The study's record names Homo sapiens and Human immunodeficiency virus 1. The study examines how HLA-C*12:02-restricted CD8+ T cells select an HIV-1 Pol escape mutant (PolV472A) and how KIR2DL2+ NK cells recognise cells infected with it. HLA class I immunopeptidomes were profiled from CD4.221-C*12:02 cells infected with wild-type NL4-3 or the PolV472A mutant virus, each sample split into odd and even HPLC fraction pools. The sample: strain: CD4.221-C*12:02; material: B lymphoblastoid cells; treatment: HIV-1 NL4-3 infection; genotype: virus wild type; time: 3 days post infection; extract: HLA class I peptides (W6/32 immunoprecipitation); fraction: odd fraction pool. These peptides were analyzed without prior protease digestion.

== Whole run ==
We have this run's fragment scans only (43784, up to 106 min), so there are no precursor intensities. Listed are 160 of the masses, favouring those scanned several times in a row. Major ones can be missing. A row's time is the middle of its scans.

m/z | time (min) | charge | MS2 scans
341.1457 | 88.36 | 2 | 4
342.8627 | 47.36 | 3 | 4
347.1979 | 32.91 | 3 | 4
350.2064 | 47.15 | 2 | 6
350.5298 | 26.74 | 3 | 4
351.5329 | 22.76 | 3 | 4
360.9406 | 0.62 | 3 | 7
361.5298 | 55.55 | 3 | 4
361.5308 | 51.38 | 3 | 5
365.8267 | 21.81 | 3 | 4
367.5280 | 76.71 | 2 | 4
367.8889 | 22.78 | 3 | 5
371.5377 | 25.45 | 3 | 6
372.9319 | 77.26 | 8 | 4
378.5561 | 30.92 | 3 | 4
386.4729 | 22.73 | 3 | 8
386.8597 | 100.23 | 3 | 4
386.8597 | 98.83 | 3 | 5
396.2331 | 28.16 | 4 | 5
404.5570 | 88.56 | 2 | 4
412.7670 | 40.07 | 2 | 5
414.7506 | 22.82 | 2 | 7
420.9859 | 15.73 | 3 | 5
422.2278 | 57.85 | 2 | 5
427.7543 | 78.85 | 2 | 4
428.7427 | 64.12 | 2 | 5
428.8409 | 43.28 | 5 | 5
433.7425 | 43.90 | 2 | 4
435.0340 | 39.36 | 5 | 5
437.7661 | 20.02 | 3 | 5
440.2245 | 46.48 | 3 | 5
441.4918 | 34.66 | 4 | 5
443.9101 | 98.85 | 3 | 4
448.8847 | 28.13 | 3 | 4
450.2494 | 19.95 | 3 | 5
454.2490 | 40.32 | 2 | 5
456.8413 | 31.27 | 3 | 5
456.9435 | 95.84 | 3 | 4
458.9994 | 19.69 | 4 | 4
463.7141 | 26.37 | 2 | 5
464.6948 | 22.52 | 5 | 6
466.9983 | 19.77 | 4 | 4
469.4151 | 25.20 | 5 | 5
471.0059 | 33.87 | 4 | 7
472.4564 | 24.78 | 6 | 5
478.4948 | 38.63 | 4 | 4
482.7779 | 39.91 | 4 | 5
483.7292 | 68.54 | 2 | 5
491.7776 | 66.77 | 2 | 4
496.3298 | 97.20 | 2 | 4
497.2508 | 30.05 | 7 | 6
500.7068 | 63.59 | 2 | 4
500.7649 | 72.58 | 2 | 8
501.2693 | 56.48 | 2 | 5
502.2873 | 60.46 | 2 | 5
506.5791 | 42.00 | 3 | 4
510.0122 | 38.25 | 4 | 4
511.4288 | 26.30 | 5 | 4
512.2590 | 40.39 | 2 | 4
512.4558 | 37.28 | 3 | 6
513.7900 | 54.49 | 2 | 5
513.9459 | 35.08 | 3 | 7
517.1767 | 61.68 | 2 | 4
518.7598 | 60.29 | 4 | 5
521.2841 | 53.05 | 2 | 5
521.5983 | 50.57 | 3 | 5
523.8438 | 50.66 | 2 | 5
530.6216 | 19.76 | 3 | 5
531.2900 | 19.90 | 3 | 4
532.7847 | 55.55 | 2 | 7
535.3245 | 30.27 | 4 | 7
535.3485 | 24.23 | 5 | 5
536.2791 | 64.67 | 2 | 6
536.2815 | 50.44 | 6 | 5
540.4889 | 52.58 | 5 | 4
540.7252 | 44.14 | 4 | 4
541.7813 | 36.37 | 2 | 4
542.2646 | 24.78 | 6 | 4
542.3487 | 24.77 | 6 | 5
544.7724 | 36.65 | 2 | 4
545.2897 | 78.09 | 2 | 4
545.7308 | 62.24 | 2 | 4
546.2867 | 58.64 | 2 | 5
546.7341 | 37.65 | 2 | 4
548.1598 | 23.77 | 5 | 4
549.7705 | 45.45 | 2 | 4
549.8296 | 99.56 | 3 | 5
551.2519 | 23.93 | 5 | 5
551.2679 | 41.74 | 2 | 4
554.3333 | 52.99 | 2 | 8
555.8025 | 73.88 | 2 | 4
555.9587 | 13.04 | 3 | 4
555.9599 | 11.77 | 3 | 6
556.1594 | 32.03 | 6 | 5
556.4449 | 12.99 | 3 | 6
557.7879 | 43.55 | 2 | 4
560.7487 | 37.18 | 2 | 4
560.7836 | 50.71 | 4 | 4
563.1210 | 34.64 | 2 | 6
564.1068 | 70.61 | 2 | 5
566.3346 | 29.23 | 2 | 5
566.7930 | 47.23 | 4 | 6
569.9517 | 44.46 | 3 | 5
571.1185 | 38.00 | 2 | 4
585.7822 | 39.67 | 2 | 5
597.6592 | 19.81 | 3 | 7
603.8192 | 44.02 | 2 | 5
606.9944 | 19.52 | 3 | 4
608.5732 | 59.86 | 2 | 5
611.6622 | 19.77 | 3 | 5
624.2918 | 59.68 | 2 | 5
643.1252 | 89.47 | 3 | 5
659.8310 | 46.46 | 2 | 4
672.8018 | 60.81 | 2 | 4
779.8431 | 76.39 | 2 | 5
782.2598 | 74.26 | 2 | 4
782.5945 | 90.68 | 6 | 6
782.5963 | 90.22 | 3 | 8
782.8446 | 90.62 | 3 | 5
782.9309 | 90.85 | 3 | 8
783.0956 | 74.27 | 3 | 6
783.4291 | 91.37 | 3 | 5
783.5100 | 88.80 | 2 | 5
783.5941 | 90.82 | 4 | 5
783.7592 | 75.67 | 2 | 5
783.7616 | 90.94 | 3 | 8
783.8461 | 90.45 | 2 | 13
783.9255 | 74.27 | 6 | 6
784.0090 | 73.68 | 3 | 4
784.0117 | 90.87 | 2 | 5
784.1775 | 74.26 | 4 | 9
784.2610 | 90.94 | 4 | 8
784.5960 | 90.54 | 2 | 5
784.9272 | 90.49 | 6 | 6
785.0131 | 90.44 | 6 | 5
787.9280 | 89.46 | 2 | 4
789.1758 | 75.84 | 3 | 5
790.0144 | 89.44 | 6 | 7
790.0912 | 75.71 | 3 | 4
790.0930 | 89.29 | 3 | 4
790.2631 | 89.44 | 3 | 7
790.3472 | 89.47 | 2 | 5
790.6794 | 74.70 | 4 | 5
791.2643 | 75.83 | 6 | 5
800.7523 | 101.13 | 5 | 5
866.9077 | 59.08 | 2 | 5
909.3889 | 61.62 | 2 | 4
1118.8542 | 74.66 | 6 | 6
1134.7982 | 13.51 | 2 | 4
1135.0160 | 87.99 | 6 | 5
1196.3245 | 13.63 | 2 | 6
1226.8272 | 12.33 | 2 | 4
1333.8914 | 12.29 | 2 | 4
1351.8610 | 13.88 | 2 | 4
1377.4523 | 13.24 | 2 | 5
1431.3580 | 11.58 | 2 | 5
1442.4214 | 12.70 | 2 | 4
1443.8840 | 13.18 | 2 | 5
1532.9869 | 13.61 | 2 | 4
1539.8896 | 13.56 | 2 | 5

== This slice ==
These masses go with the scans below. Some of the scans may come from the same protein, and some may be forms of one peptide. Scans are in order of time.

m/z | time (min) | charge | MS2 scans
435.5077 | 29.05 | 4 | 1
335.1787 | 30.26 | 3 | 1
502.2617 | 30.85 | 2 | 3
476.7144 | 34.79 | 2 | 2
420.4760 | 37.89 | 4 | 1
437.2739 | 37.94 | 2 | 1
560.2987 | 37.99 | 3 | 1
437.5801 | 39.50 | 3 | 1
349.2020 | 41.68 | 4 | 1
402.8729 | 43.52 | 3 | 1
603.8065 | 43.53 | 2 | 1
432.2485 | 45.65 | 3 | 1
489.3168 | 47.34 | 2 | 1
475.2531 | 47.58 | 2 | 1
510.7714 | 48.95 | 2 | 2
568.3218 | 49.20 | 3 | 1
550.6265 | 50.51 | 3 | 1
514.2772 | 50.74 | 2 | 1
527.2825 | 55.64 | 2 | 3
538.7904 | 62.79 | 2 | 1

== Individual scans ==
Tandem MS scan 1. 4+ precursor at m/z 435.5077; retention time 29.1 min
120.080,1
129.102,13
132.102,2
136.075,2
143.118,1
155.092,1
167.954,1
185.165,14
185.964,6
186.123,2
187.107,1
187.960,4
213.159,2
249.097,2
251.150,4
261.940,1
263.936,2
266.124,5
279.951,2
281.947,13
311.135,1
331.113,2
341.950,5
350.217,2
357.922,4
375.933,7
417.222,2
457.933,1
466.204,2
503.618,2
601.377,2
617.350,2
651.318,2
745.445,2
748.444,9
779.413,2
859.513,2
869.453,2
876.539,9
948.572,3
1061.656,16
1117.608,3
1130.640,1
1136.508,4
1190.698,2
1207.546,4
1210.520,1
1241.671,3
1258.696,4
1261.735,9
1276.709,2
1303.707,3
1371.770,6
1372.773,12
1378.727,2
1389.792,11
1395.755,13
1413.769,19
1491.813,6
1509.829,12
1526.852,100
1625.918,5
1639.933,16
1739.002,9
Possible peptides: {"VIHQAEGKKFNRAKL": "very strong"}
Fragment annotation:
- immonium F, 120.080
- y_1+, 132.102
- a_2+, 185.165
- int GK, 186.123
- b_2+, 213.159
- int IH, 251.150
- int HQ, 266.124
- b_3+, 350.217
- int HQAE, 466.204
- y_5+, 601.377
- y_6+, 748.444
- y_7-NH3+, 859.513
- y_7+, 876.539
- y_9+, 1061.656
- y_10+, 1190.698
- y_11+, 1261.735
- y_12-H2O+, 1371.770
- y_12-NH3+, 1372.773
- y_12+, 1389.792
- y_13-NH3+, 1509.829
- y_13+, 1526.852
- y_14+, 1639.933
- prec+, 1739.002

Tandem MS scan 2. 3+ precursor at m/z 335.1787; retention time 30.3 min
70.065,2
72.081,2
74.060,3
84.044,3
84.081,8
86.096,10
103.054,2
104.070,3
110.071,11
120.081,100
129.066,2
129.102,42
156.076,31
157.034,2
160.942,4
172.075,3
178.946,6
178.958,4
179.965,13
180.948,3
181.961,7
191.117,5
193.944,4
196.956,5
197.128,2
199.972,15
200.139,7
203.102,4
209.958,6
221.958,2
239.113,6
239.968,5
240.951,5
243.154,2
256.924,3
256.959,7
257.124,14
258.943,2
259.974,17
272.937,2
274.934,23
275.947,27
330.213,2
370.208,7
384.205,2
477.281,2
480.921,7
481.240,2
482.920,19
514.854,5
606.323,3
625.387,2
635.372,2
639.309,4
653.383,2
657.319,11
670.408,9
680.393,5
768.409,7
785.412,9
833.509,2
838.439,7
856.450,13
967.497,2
Possible peptides: {"FAKGTEITH": "very strong"}
Fragment annotation:
- immonium T, 74.060
- immonium E-H2O, 84.044
- immonium K-NH3, 84.081
- immonium L/I, 86.096
- immonium H, 110.071
- immonium F, 120.081
- y_2++, 129.066
- y_1+, 156.076
- a_2+, 191.117
- int AK, 200.139
- y_2-H2O+, 239.113
- y_2+, 257.124
- y_3+, 370.208
- y_7-H2O++, 384.205
- y_4-H2O+, 481.240
- y_6-H2O+, 639.309
- y_6+, 657.319
- y_7+, 785.412
- y_8-H2O+, 838.439
- y_8+, 856.450

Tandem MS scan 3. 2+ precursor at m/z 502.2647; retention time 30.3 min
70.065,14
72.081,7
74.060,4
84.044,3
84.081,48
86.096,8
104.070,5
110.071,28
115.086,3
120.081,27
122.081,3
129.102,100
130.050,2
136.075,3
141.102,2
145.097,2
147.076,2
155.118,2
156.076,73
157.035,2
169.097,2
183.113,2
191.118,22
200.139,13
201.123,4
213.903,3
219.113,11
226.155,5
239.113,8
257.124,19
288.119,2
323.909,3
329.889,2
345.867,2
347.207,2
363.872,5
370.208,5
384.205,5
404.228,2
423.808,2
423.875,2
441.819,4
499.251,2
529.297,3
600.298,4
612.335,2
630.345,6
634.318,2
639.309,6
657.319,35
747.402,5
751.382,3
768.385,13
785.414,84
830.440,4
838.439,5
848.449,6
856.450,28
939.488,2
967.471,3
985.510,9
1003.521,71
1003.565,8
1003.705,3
The same neutral mass as scan 2, in a different charge state and at about the same time. Shared peaks include scan 2's y_1+, y_2+, y_3+, y_6+, y_7+ and y_8+.
Possible peptides: {"FAKGTEITH": "very strong"}
Fragment annotation:
- immonium T, 74.060
- immonium E-H2O, 84.044
- immonium K-NH3, 84.081
- immonium L/I, 86.096
- immonium H, 110.071
- immonium F, 120.081
- y_1+, 156.076
- a_2+, 191.118
- int AK, 200.139
- b_2+, 219.113
- y_2-H2O+, 239.113
- y_2+, 257.124
- int GTE, 288.119
- b_3+, 347.207
- y_3+, 370.208
- y_7-H2O++, 384.205
- b_4+, 404.228
- y_4+, 499.251
- y_5+, 600.298
- b_6+, 634.318
- y_6-H2O+, 639.309
- y_6+, 657.319
- b_7+, 747.402
- y_7-NH3+, 768.385
- y_7+, 785.414
- b_8-H2O+, 830.440
- y_8-H2O+, 838.439
- b_8+, 848.449
- y_8+, 856.450
- prec+, 1003.521

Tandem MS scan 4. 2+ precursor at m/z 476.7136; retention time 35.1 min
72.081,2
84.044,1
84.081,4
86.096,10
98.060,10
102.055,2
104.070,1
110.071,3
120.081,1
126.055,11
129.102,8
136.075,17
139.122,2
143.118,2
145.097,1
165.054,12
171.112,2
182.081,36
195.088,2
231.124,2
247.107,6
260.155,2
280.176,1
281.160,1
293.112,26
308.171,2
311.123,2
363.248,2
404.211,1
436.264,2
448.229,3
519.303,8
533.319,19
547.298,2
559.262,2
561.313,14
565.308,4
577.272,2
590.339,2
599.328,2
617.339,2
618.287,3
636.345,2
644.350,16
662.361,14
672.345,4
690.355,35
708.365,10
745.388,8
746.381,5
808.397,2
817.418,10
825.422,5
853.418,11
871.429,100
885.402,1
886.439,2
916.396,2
Possible peptides: unassigned

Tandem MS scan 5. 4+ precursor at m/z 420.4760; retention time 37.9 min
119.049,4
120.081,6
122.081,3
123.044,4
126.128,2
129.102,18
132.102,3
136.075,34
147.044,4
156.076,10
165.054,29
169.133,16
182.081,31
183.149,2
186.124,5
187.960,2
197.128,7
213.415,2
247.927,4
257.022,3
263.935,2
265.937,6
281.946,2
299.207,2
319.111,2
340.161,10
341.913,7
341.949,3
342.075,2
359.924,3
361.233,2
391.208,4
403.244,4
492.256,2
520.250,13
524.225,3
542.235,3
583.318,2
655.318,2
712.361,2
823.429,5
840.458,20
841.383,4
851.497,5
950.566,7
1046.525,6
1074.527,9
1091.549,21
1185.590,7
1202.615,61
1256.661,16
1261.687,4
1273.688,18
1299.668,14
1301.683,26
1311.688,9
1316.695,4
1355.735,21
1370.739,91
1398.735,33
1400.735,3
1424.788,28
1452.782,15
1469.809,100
Possible peptides: {"RSFEHRNFKPVVY": "very strong"}
Fragment annotation:
- immonium F, 120.081
- immonium Y, 136.075
- y_1+, 182.081
- b_3+, 391.208
- a_4+, 492.256
- b_4+, 520.250
- a_8+, 1046.525
- b_8+, 1074.527
- b_9-NH3+, 1185.590
- b_9+, 1202.615
- b_10+, 1299.668
- a_11+, 1370.739
- b_11+, 1398.735

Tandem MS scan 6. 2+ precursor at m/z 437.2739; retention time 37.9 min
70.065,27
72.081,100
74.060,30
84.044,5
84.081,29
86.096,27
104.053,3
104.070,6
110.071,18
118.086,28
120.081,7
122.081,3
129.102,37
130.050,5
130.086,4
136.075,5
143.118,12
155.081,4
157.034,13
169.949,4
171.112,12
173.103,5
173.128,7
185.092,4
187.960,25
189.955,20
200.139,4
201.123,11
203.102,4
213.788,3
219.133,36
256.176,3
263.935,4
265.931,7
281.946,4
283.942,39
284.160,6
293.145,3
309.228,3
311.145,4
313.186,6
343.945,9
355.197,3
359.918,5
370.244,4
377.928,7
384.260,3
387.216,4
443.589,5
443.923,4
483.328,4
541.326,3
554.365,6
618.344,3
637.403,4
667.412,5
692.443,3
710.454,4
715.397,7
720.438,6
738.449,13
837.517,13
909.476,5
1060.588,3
Possible peptides: {"VAKAIATTV": "very strong"}
Fragment annotation:
- immonium V, 72.081
- immonium T, 74.060
- immonium K-NH3, 84.081
- immonium L/I, 86.096
- y_1+, 118.086
- a_2+, 143.118
- b_2+, 171.112
- y_2-H2O+, 201.123
- y_2+, 219.133
- b_4+, 370.244
- int AKAI, 384.260
- b_5+, 483.328
- b_6+, 554.365
- b_7-H2O+, 637.403
- b_8-H2O+, 738.449

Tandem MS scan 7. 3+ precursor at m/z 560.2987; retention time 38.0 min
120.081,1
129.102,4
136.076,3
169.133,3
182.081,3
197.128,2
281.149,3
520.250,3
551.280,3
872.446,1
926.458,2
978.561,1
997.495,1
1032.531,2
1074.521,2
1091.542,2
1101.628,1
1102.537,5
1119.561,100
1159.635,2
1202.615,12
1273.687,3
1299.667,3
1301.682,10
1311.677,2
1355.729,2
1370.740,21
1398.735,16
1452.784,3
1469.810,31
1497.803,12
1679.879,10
The same neutral mass as scan 5, in a different charge state and at about the same time. Recurring here: that scan's b_4+, b_8+, b_9+, b_10+, b_11+ and y_1+.
Possible peptides: {"RSFEHRNFKPVVY": "very strong"}
Fragment annotation:
- immonium F, 120.081
- immonium Y, 136.076
- y_1+, 182.081
- y_2+, 281.149
- b_4+, 520.250
- b_8+, 1074.521
- y_9+, 1159.635
- b_9+, 1202.615
- b_10+, 1299.667
- a_11+, 1370.740
- b_11+, 1398.735
- a_12+, 1469.810
- b_12+, 1497.803

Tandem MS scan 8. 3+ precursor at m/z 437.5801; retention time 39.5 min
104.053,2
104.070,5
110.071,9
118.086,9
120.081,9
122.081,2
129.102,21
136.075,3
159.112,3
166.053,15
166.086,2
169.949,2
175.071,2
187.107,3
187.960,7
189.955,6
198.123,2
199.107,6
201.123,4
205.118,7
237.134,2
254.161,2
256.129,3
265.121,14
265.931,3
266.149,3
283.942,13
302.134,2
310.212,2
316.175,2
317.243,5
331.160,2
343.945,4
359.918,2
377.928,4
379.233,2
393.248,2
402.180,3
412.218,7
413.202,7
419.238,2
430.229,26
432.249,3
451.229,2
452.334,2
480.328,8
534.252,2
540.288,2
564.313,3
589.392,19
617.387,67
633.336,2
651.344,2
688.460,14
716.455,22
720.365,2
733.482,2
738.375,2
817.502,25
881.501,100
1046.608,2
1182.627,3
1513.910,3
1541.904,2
Possible peptides: {"KSVDPRLIHVM[Oxidation]": "very strong"}
Fragment annotation:
- immonium M, 104.053
- immonium H, 110.071
- y_1+, 166.053
- b_2-H2O+, 198.123
- b_2-NH3+, 199.107
- y_2-CH4SO+, 201.123
- y_2+, 265.121
- int SVD, 302.134
- y_3+, 402.180
- b_4-H2O+, 412.218
- b_4-NH3+, 413.202
- b_4+, 430.229
- int PRLI, 480.328
- int PRLIH, 617.387
- int PRLIHV, 716.455
- y_7-CH4SO+, 817.502
- y_7+, 881.501
- b_9+, 1046.608
- y_10+, 1182.627

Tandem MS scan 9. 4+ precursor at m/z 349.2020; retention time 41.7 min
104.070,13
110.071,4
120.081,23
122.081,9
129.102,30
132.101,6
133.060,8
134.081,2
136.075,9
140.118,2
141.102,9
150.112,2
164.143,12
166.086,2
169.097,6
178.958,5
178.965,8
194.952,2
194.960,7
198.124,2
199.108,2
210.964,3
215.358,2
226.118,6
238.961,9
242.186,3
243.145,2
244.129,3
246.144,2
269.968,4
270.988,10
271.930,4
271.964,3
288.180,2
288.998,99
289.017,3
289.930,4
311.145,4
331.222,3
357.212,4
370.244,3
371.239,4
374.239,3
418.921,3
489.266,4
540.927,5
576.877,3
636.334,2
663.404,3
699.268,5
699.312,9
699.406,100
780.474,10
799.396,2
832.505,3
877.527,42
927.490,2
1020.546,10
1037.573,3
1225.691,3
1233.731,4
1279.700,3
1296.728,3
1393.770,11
Possible peptides: {"PAGKLKYFDKLN": "very strong"}
Fragment annotation:
- immonium F, 120.081
- y_1+, 133.060
- immonium Y, 136.075
- a_2+, 141.102
- b_2+, 169.097
- a_3+, 198.124
- b_3+, 226.118
- y_2+, 246.144
- y_3-NH3+, 357.212
- y_3+, 374.239
- y_4+, 489.266
- y_5+, 636.334
- y_6+, 799.396
- y_7+, 927.490
- b_9+, 1020.546
- y_10+, 1225.691
- y_11-NH3+, 1279.700
- y_11+, 1296.728

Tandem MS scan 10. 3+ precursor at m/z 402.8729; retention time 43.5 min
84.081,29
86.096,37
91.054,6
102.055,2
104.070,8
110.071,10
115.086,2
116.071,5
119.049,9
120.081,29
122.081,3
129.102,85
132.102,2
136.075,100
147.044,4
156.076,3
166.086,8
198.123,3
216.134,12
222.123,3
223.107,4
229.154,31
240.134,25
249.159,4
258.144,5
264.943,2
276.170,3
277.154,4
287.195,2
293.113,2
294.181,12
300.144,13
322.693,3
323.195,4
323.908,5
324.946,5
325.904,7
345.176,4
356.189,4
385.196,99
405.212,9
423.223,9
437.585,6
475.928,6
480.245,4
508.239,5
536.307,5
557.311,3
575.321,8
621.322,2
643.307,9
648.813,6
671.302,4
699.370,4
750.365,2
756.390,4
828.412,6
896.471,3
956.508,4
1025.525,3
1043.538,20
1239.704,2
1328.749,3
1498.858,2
Possible peptides: {"YSKEYIEKF": "very strong"}
Fragment annotation:
- immonium K-NH3, 84.081
- immonium L/I, 86.096
- immonium E, 102.055
- immonium F, 120.081
- immonium Y, 136.075
- y_1+, 166.086
- a_2+, 223.107
- y_2-H2O+, 276.170
- y_2-NH3+, 277.154
- y_2+, 294.181
- int SKE, 345.176
- y_3-H2O+, 405.212
- y_3+, 423.223
- a_4+, 480.245
- b_4+, 508.239
- y_4+, 536.307
- a_5+, 643.307
- b_5+, 671.302
- y_5+, 699.370
- y_6+, 828.412
- y_7+, 956.508
- y_8-H2O+, 1025.525
- y_8+, 1043.538

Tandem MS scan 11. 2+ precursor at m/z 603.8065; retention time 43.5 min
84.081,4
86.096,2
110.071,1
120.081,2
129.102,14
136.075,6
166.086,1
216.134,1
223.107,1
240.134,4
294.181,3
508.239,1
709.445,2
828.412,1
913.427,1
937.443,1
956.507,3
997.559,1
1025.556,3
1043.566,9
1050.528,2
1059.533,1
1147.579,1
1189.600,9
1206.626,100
Same neutral mass as scan 10, at another charge and at about the same time. Shared peaks include scan 10's b_4+, y_1+, y_2+, y_6+ and y_7+.
Possible peptides: {"YSKEYIEKF": "strong"}
Fragment annotation:
- immonium K-NH3, 84.081
- immonium L/I, 86.096
- immonium F, 120.081
- immonium Y, 136.075
- y_1+, 166.086
- a_2+, 223.107
- y_2+, 294.181
- b_4+, 508.239
- y_6+, 828.412
- b_7+, 913.427
- y_7+, 956.507

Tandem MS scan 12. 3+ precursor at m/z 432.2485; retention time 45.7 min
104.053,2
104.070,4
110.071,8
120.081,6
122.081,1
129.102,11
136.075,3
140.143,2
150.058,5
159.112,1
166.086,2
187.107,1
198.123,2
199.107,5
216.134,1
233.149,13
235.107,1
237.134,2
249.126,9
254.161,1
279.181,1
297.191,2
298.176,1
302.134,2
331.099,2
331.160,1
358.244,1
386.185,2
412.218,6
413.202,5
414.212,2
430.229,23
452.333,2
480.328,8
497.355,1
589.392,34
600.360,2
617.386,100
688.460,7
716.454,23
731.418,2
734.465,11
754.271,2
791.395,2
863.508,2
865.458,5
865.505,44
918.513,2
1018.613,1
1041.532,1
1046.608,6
Relative to scan 8, this peptide measures about 15.99 Da lighter. Recurring here: scan 8's b_4+ and b_9+. Moved by the same mass: that scan's y_1+ to 150.058, y_2+ to 249.126, y_3+ to 386.185, y_7+ to 865.505.
Possible peptides: {"KSVDPRLIHVM": "very strong"}
Fragment annotation:
- immonium M, 104.053
- immonium H, 110.071
- y_1+, 150.058
- b_2-H2O+, 198.123
- b_2-NH3+, 199.107
- b_2+, 216.134
- y_2+, 249.126
- b_3-H2O+, 297.191
- b_3-NH3+, 298.176
- int SVD, 302.134
- y_3+, 386.185
- b_4-H2O+, 412.218
- b_4-NH3+, 413.202
- b_4+, 430.229
- int PRLI, 480.328
- int PRLIH, 617.386
- int PRLIHV, 716.454
- y_7+, 865.505
- a_9+, 1018.613
- b_9+, 1046.608

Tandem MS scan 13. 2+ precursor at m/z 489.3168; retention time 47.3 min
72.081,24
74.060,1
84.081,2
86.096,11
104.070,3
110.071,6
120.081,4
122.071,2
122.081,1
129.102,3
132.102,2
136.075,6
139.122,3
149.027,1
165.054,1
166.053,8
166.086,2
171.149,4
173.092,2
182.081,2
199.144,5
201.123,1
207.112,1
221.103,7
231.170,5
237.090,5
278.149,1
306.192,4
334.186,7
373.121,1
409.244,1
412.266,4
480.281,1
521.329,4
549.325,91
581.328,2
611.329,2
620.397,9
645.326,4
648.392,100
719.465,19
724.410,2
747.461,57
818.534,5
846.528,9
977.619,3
Possible peptides: {"RAAIHVVVL": "strong", "AALRVHVVL": "very weak"}
Fragment annotation for the leading candidate:
- immonium V, 72.081
- immonium L/I, 86.096
- immonium H, 110.071
- y_1+, 132.102
- int VV-CO, 171.149
- int VV, 199.144
- y_2+, 231.170
- b_4+, 412.266
- a_5+, 521.329
- b_5+, 549.325
- a_6+, 620.397
- b_6+, 648.392
- a_7+, 719.465
- b_7+, 747.461
- a_8+, 818.534
- b_8+, 846.528
- prec+, 977.619

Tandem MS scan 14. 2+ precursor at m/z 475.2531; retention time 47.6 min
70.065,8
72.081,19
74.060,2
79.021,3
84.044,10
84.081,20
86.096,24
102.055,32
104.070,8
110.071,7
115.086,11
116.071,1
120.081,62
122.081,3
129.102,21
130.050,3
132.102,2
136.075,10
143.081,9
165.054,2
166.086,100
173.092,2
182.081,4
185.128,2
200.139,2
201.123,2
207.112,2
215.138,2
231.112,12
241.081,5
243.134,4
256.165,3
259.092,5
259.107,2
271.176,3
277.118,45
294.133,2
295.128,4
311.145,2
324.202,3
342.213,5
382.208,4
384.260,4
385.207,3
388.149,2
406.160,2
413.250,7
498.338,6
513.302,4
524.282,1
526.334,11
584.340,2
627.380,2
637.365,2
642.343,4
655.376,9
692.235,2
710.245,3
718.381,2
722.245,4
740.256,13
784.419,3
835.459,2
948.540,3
Possible peptides: {"AAKAALEEF": "very strong"}
Fragment annotation:
- immonium E-H2O, 84.044
- immonium K-NH3, 84.081
- immonium L/I, 86.096
- immonium E, 102.055
- a_2+, 115.086
- immonium F, 120.081
- b_2+, 143.081
- y_1+, 166.086
- int AL, 185.128
- int AK, 200.139
- int LE-CO, 215.138
- int EE-H2O, 241.081
- int LE, 243.134
- int AAL, 256.165
- int EE, 259.092
- b_3+, 271.176
- y_2-H2O+, 277.118
- y_2+, 295.128
- b_4-H2O+, 324.202
- b_4+, 342.213
- int KAAL, 384.260
- int AALE, 385.207
- y_3-H2O+, 406.160
- b_5+, 413.250
- a_6+, 498.338
- b_6+, 526.334
- a_7+, 627.380
- b_7-H2O+, 637.365
- b_7+, 655.376
- b_8+, 784.419

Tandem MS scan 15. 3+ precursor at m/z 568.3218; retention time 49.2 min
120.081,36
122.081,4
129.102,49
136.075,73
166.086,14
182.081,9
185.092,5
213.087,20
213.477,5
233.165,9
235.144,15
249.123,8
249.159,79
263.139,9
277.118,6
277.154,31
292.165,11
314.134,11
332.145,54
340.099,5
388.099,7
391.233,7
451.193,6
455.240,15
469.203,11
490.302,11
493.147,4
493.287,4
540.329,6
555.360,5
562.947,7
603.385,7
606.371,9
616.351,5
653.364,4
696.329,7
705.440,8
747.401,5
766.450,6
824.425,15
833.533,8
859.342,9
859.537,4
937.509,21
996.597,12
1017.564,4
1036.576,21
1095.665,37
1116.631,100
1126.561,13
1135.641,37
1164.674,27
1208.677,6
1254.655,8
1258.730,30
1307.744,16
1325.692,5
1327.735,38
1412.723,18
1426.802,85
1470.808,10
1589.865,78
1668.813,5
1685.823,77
Possible peptides: {"IYVYKVLKQVHPDT": "very strong"}
Fragment annotation:
- immonium Y, 136.075
- int PD-CO, 185.092
- int PD, 213.087
- int YV-CO, 235.144
- a_2+, 249.159
- int YV, 263.139
- b_2+, 277.154
- int YK, 292.165
- y_3-H2O+, 314.134
- y_3+, 332.145
- int VYK, 391.233
- y_4-H2O+, 451.193
- y_4+, 469.203
- int VYKV, 490.302
- int KQVH, 493.287
- y_6+, 696.329
- b_6+, 766.450
- y_7+, 824.425
- y_8+, 937.509
- y_9+, 1036.576
- y_10+, 1164.674
- y_11+, 1327.735
- y_12+, 1426.802
- y_13+, 1589.865

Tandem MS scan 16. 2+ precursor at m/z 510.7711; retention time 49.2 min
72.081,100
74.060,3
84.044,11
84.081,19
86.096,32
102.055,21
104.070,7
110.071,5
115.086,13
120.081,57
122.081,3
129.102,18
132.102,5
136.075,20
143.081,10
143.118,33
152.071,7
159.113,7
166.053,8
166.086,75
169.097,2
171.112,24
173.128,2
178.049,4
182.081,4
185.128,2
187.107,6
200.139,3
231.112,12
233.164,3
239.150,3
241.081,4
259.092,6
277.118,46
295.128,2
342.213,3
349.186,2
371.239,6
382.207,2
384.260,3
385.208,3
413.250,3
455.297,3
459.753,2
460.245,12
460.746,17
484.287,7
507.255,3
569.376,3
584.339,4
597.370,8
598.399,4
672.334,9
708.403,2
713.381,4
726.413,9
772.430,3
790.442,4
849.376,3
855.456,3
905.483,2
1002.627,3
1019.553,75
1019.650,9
Relative to scan 14, the neutral mass is about 71.04 Da heavier. The peaks in common include scan 14's b_2+, y_1+ and y_2+. Moved by the same mass: that scan's b_3+ to 342.213 (b_4+ here), b_4+ to 413.250 (b_5+ here), b_5+ to 484.287 (b_6+ here), b_6+ to 597.370 (b_7+ here), b_7+ to 726.413 (b_8+ here).
Possible peptides: {"AAAKAALEEF": "very strong"}
Fragment annotation:
- immonium E-H2O, 84.044
- immonium K-NH3, 84.081
- immonium L/I, 86.096
- immonium E, 102.055
- a_2+, 115.086
- immonium F, 120.081
- b_2+, 143.081
- y_1+, 166.086
- y_2-H2O+, 277.118
- y_2+, 295.128
- b_4+, 342.213
- int KAAL, 384.260
- int AALE, 385.208
- b_5+, 413.250
- b_6+, 484.287
- a_7+, 569.376
- b_7+, 597.370
- b_8-H2O+, 708.403
- b_8+, 726.413
- b_9+, 855.456

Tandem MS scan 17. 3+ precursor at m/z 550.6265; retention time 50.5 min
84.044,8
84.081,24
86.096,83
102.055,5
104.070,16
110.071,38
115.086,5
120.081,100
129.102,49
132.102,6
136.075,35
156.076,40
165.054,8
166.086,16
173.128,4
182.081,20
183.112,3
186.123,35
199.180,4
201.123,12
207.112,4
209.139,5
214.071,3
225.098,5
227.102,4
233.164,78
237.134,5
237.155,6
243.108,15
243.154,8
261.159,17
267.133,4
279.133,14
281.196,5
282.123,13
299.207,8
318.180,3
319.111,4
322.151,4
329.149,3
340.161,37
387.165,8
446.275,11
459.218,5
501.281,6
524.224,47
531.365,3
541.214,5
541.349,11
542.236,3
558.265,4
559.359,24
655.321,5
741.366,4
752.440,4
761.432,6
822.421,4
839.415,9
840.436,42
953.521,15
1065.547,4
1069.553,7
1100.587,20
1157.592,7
Possible peptides: no reliable match

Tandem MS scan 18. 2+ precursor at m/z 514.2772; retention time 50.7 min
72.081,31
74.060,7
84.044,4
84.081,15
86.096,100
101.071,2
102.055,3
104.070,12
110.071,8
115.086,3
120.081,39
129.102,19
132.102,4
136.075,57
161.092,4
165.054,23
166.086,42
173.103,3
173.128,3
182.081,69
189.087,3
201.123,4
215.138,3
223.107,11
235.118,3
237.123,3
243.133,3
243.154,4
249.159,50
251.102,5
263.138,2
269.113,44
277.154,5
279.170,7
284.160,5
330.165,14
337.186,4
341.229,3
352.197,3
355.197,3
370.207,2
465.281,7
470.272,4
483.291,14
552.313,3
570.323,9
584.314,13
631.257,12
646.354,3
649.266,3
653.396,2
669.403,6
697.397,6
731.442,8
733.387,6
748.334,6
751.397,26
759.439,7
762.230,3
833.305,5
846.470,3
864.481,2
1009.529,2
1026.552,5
Possible peptides: {"YIKGPSLSY": "very strong"}
Fragment annotation:
- immonium K-NH3, 84.081
- immonium L/I, 86.096
- immonium Y, 136.075
- int SL-CO, 173.128
- y_1+, 182.081
- int SL, 201.123
- a_2+, 249.159
- y_2-H2O+, 251.102
- y_2+, 269.113
- b_2+, 277.154
- int GPSL, 355.197
- int KGPS, 370.207
- b_6+, 646.354
- a_7+, 731.442
- y_7-H2O+, 733.387
- y_7+, 751.397
- b_7+, 759.439
- b_8+, 846.470
- y_8+, 864.481

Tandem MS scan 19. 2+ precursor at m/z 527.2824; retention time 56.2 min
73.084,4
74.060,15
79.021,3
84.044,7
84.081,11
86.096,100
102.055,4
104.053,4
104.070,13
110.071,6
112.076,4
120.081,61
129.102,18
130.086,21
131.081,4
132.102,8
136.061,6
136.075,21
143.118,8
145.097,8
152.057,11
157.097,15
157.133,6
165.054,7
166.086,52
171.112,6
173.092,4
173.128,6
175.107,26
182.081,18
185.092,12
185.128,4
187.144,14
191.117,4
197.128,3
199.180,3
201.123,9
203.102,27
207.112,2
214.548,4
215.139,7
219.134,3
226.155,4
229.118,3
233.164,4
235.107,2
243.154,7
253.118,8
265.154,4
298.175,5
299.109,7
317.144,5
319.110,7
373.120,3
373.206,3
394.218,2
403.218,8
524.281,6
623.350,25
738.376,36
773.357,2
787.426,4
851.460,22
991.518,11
Possible peptides: {"TTIDVRTTF": "very strong"}
Fragment annotation:
- a_1+, 74.060
- immonium L/I, 86.096
- immonium F, 120.081
- y_1+, 166.086
- a_2+, 175.107
- b_2-H2O+, 185.092
- int TI-CO, 187.144
- int TI-H2O, 197.128
- int ID-CO, 201.123
- b_2+, 203.102
- int TI, 215.139
- int ID, 229.118
- b_3-H2O+, 298.175
- b_7++, 394.218
- y_4+, 524.281
- y_5+, 623.350
- y_6+, 738.376
- b_7+, 787.426
- y_7+, 851.460

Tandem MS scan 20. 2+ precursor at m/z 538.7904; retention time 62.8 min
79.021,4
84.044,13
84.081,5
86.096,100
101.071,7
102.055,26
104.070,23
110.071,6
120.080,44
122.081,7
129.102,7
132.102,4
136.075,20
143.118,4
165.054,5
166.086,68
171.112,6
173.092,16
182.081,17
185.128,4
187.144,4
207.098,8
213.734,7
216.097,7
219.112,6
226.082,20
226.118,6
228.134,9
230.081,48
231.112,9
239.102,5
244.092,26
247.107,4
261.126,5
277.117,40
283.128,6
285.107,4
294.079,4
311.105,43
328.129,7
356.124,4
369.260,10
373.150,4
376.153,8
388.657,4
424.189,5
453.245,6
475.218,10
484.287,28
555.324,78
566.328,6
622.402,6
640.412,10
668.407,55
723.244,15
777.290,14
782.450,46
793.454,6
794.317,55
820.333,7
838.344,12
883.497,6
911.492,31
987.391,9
Possible peptides: {"RIVDALNEF": "very strong"}
Fragment annotation:
- immonium E-H2O, 84.044
- immonium L/I, 86.096
- immonium E, 102.055
- immonium F, 120.080
- y_1+, 166.086
- int AL, 185.128
- int NE-CO, 216.097
- int NE-H2O, 226.082
- int LN, 228.134
- int NE, 244.092
- y_2-H2O+, 277.117
- b_3+, 369.260
- b_4+, 484.287
- b_5+, 555.324
- a_6+, 640.412
- b_6+, 668.407
- b_7+, 782.450
- a_8+, 883.497
- b_8+, 911.492

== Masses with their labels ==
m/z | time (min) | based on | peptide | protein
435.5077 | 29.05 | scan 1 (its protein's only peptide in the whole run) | VIHQAEGKKFNRAKL | B4GALT4 (rests on one peptide)
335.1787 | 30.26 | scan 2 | FAKGTEITH | EIF3CL (or a close relative)
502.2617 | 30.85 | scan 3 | FAKGTEITH | EIF3CL (or a close relative)
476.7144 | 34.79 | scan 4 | unknown | -
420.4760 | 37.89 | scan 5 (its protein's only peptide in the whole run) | RSFEHRNFKPVVY | C2orf76 (rests on one peptide)
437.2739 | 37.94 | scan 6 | VAKAIATTV | SLC25A17
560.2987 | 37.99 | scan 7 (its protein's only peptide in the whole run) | RSFEHRNFKPVVY | C2orf76 (rests on one peptide)
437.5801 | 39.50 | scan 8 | KSVDPRLIHVM[Oxidation] | KDM3B
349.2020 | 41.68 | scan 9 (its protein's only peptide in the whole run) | PAGKLKYFDKLN | PRDX4 (rests on one peptide)
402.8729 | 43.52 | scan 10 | YSKEYIEKF | PIK3R1
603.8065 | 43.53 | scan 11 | YSKEYIEKF | PIK3R1
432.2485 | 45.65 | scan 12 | KSVDPRLIHVM | KDM3B
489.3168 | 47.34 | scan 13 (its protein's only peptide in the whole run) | RAAIHVVVL | TANGO6 (rests on one peptide)
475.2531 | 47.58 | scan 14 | AAKAALEEF | SMARCC1
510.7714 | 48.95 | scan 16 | AAAKAALEEF | SMARCC1
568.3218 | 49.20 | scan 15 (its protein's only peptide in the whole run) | IYVYKVLKQVHPDT | H2BC11 (or a close relative) (rests on one peptide)
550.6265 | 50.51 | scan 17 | unknown | -
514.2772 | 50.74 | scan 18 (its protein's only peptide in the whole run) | YIKGPSLSY | PWWP3A (rests on one peptide)
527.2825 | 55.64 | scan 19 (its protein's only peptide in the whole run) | TTIDVRTTF | DDX60 (rests on one peptide)
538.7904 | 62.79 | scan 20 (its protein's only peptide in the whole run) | RIVDALNEF | FNIP1 (rests on one peptide)

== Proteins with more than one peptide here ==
- Scans 14 and 16: 2 peptides of SWI/SNF complex subunit SMARCC1 (SMARCC1, Q92922). These scans cover residues 713-722 of its 1105 residues.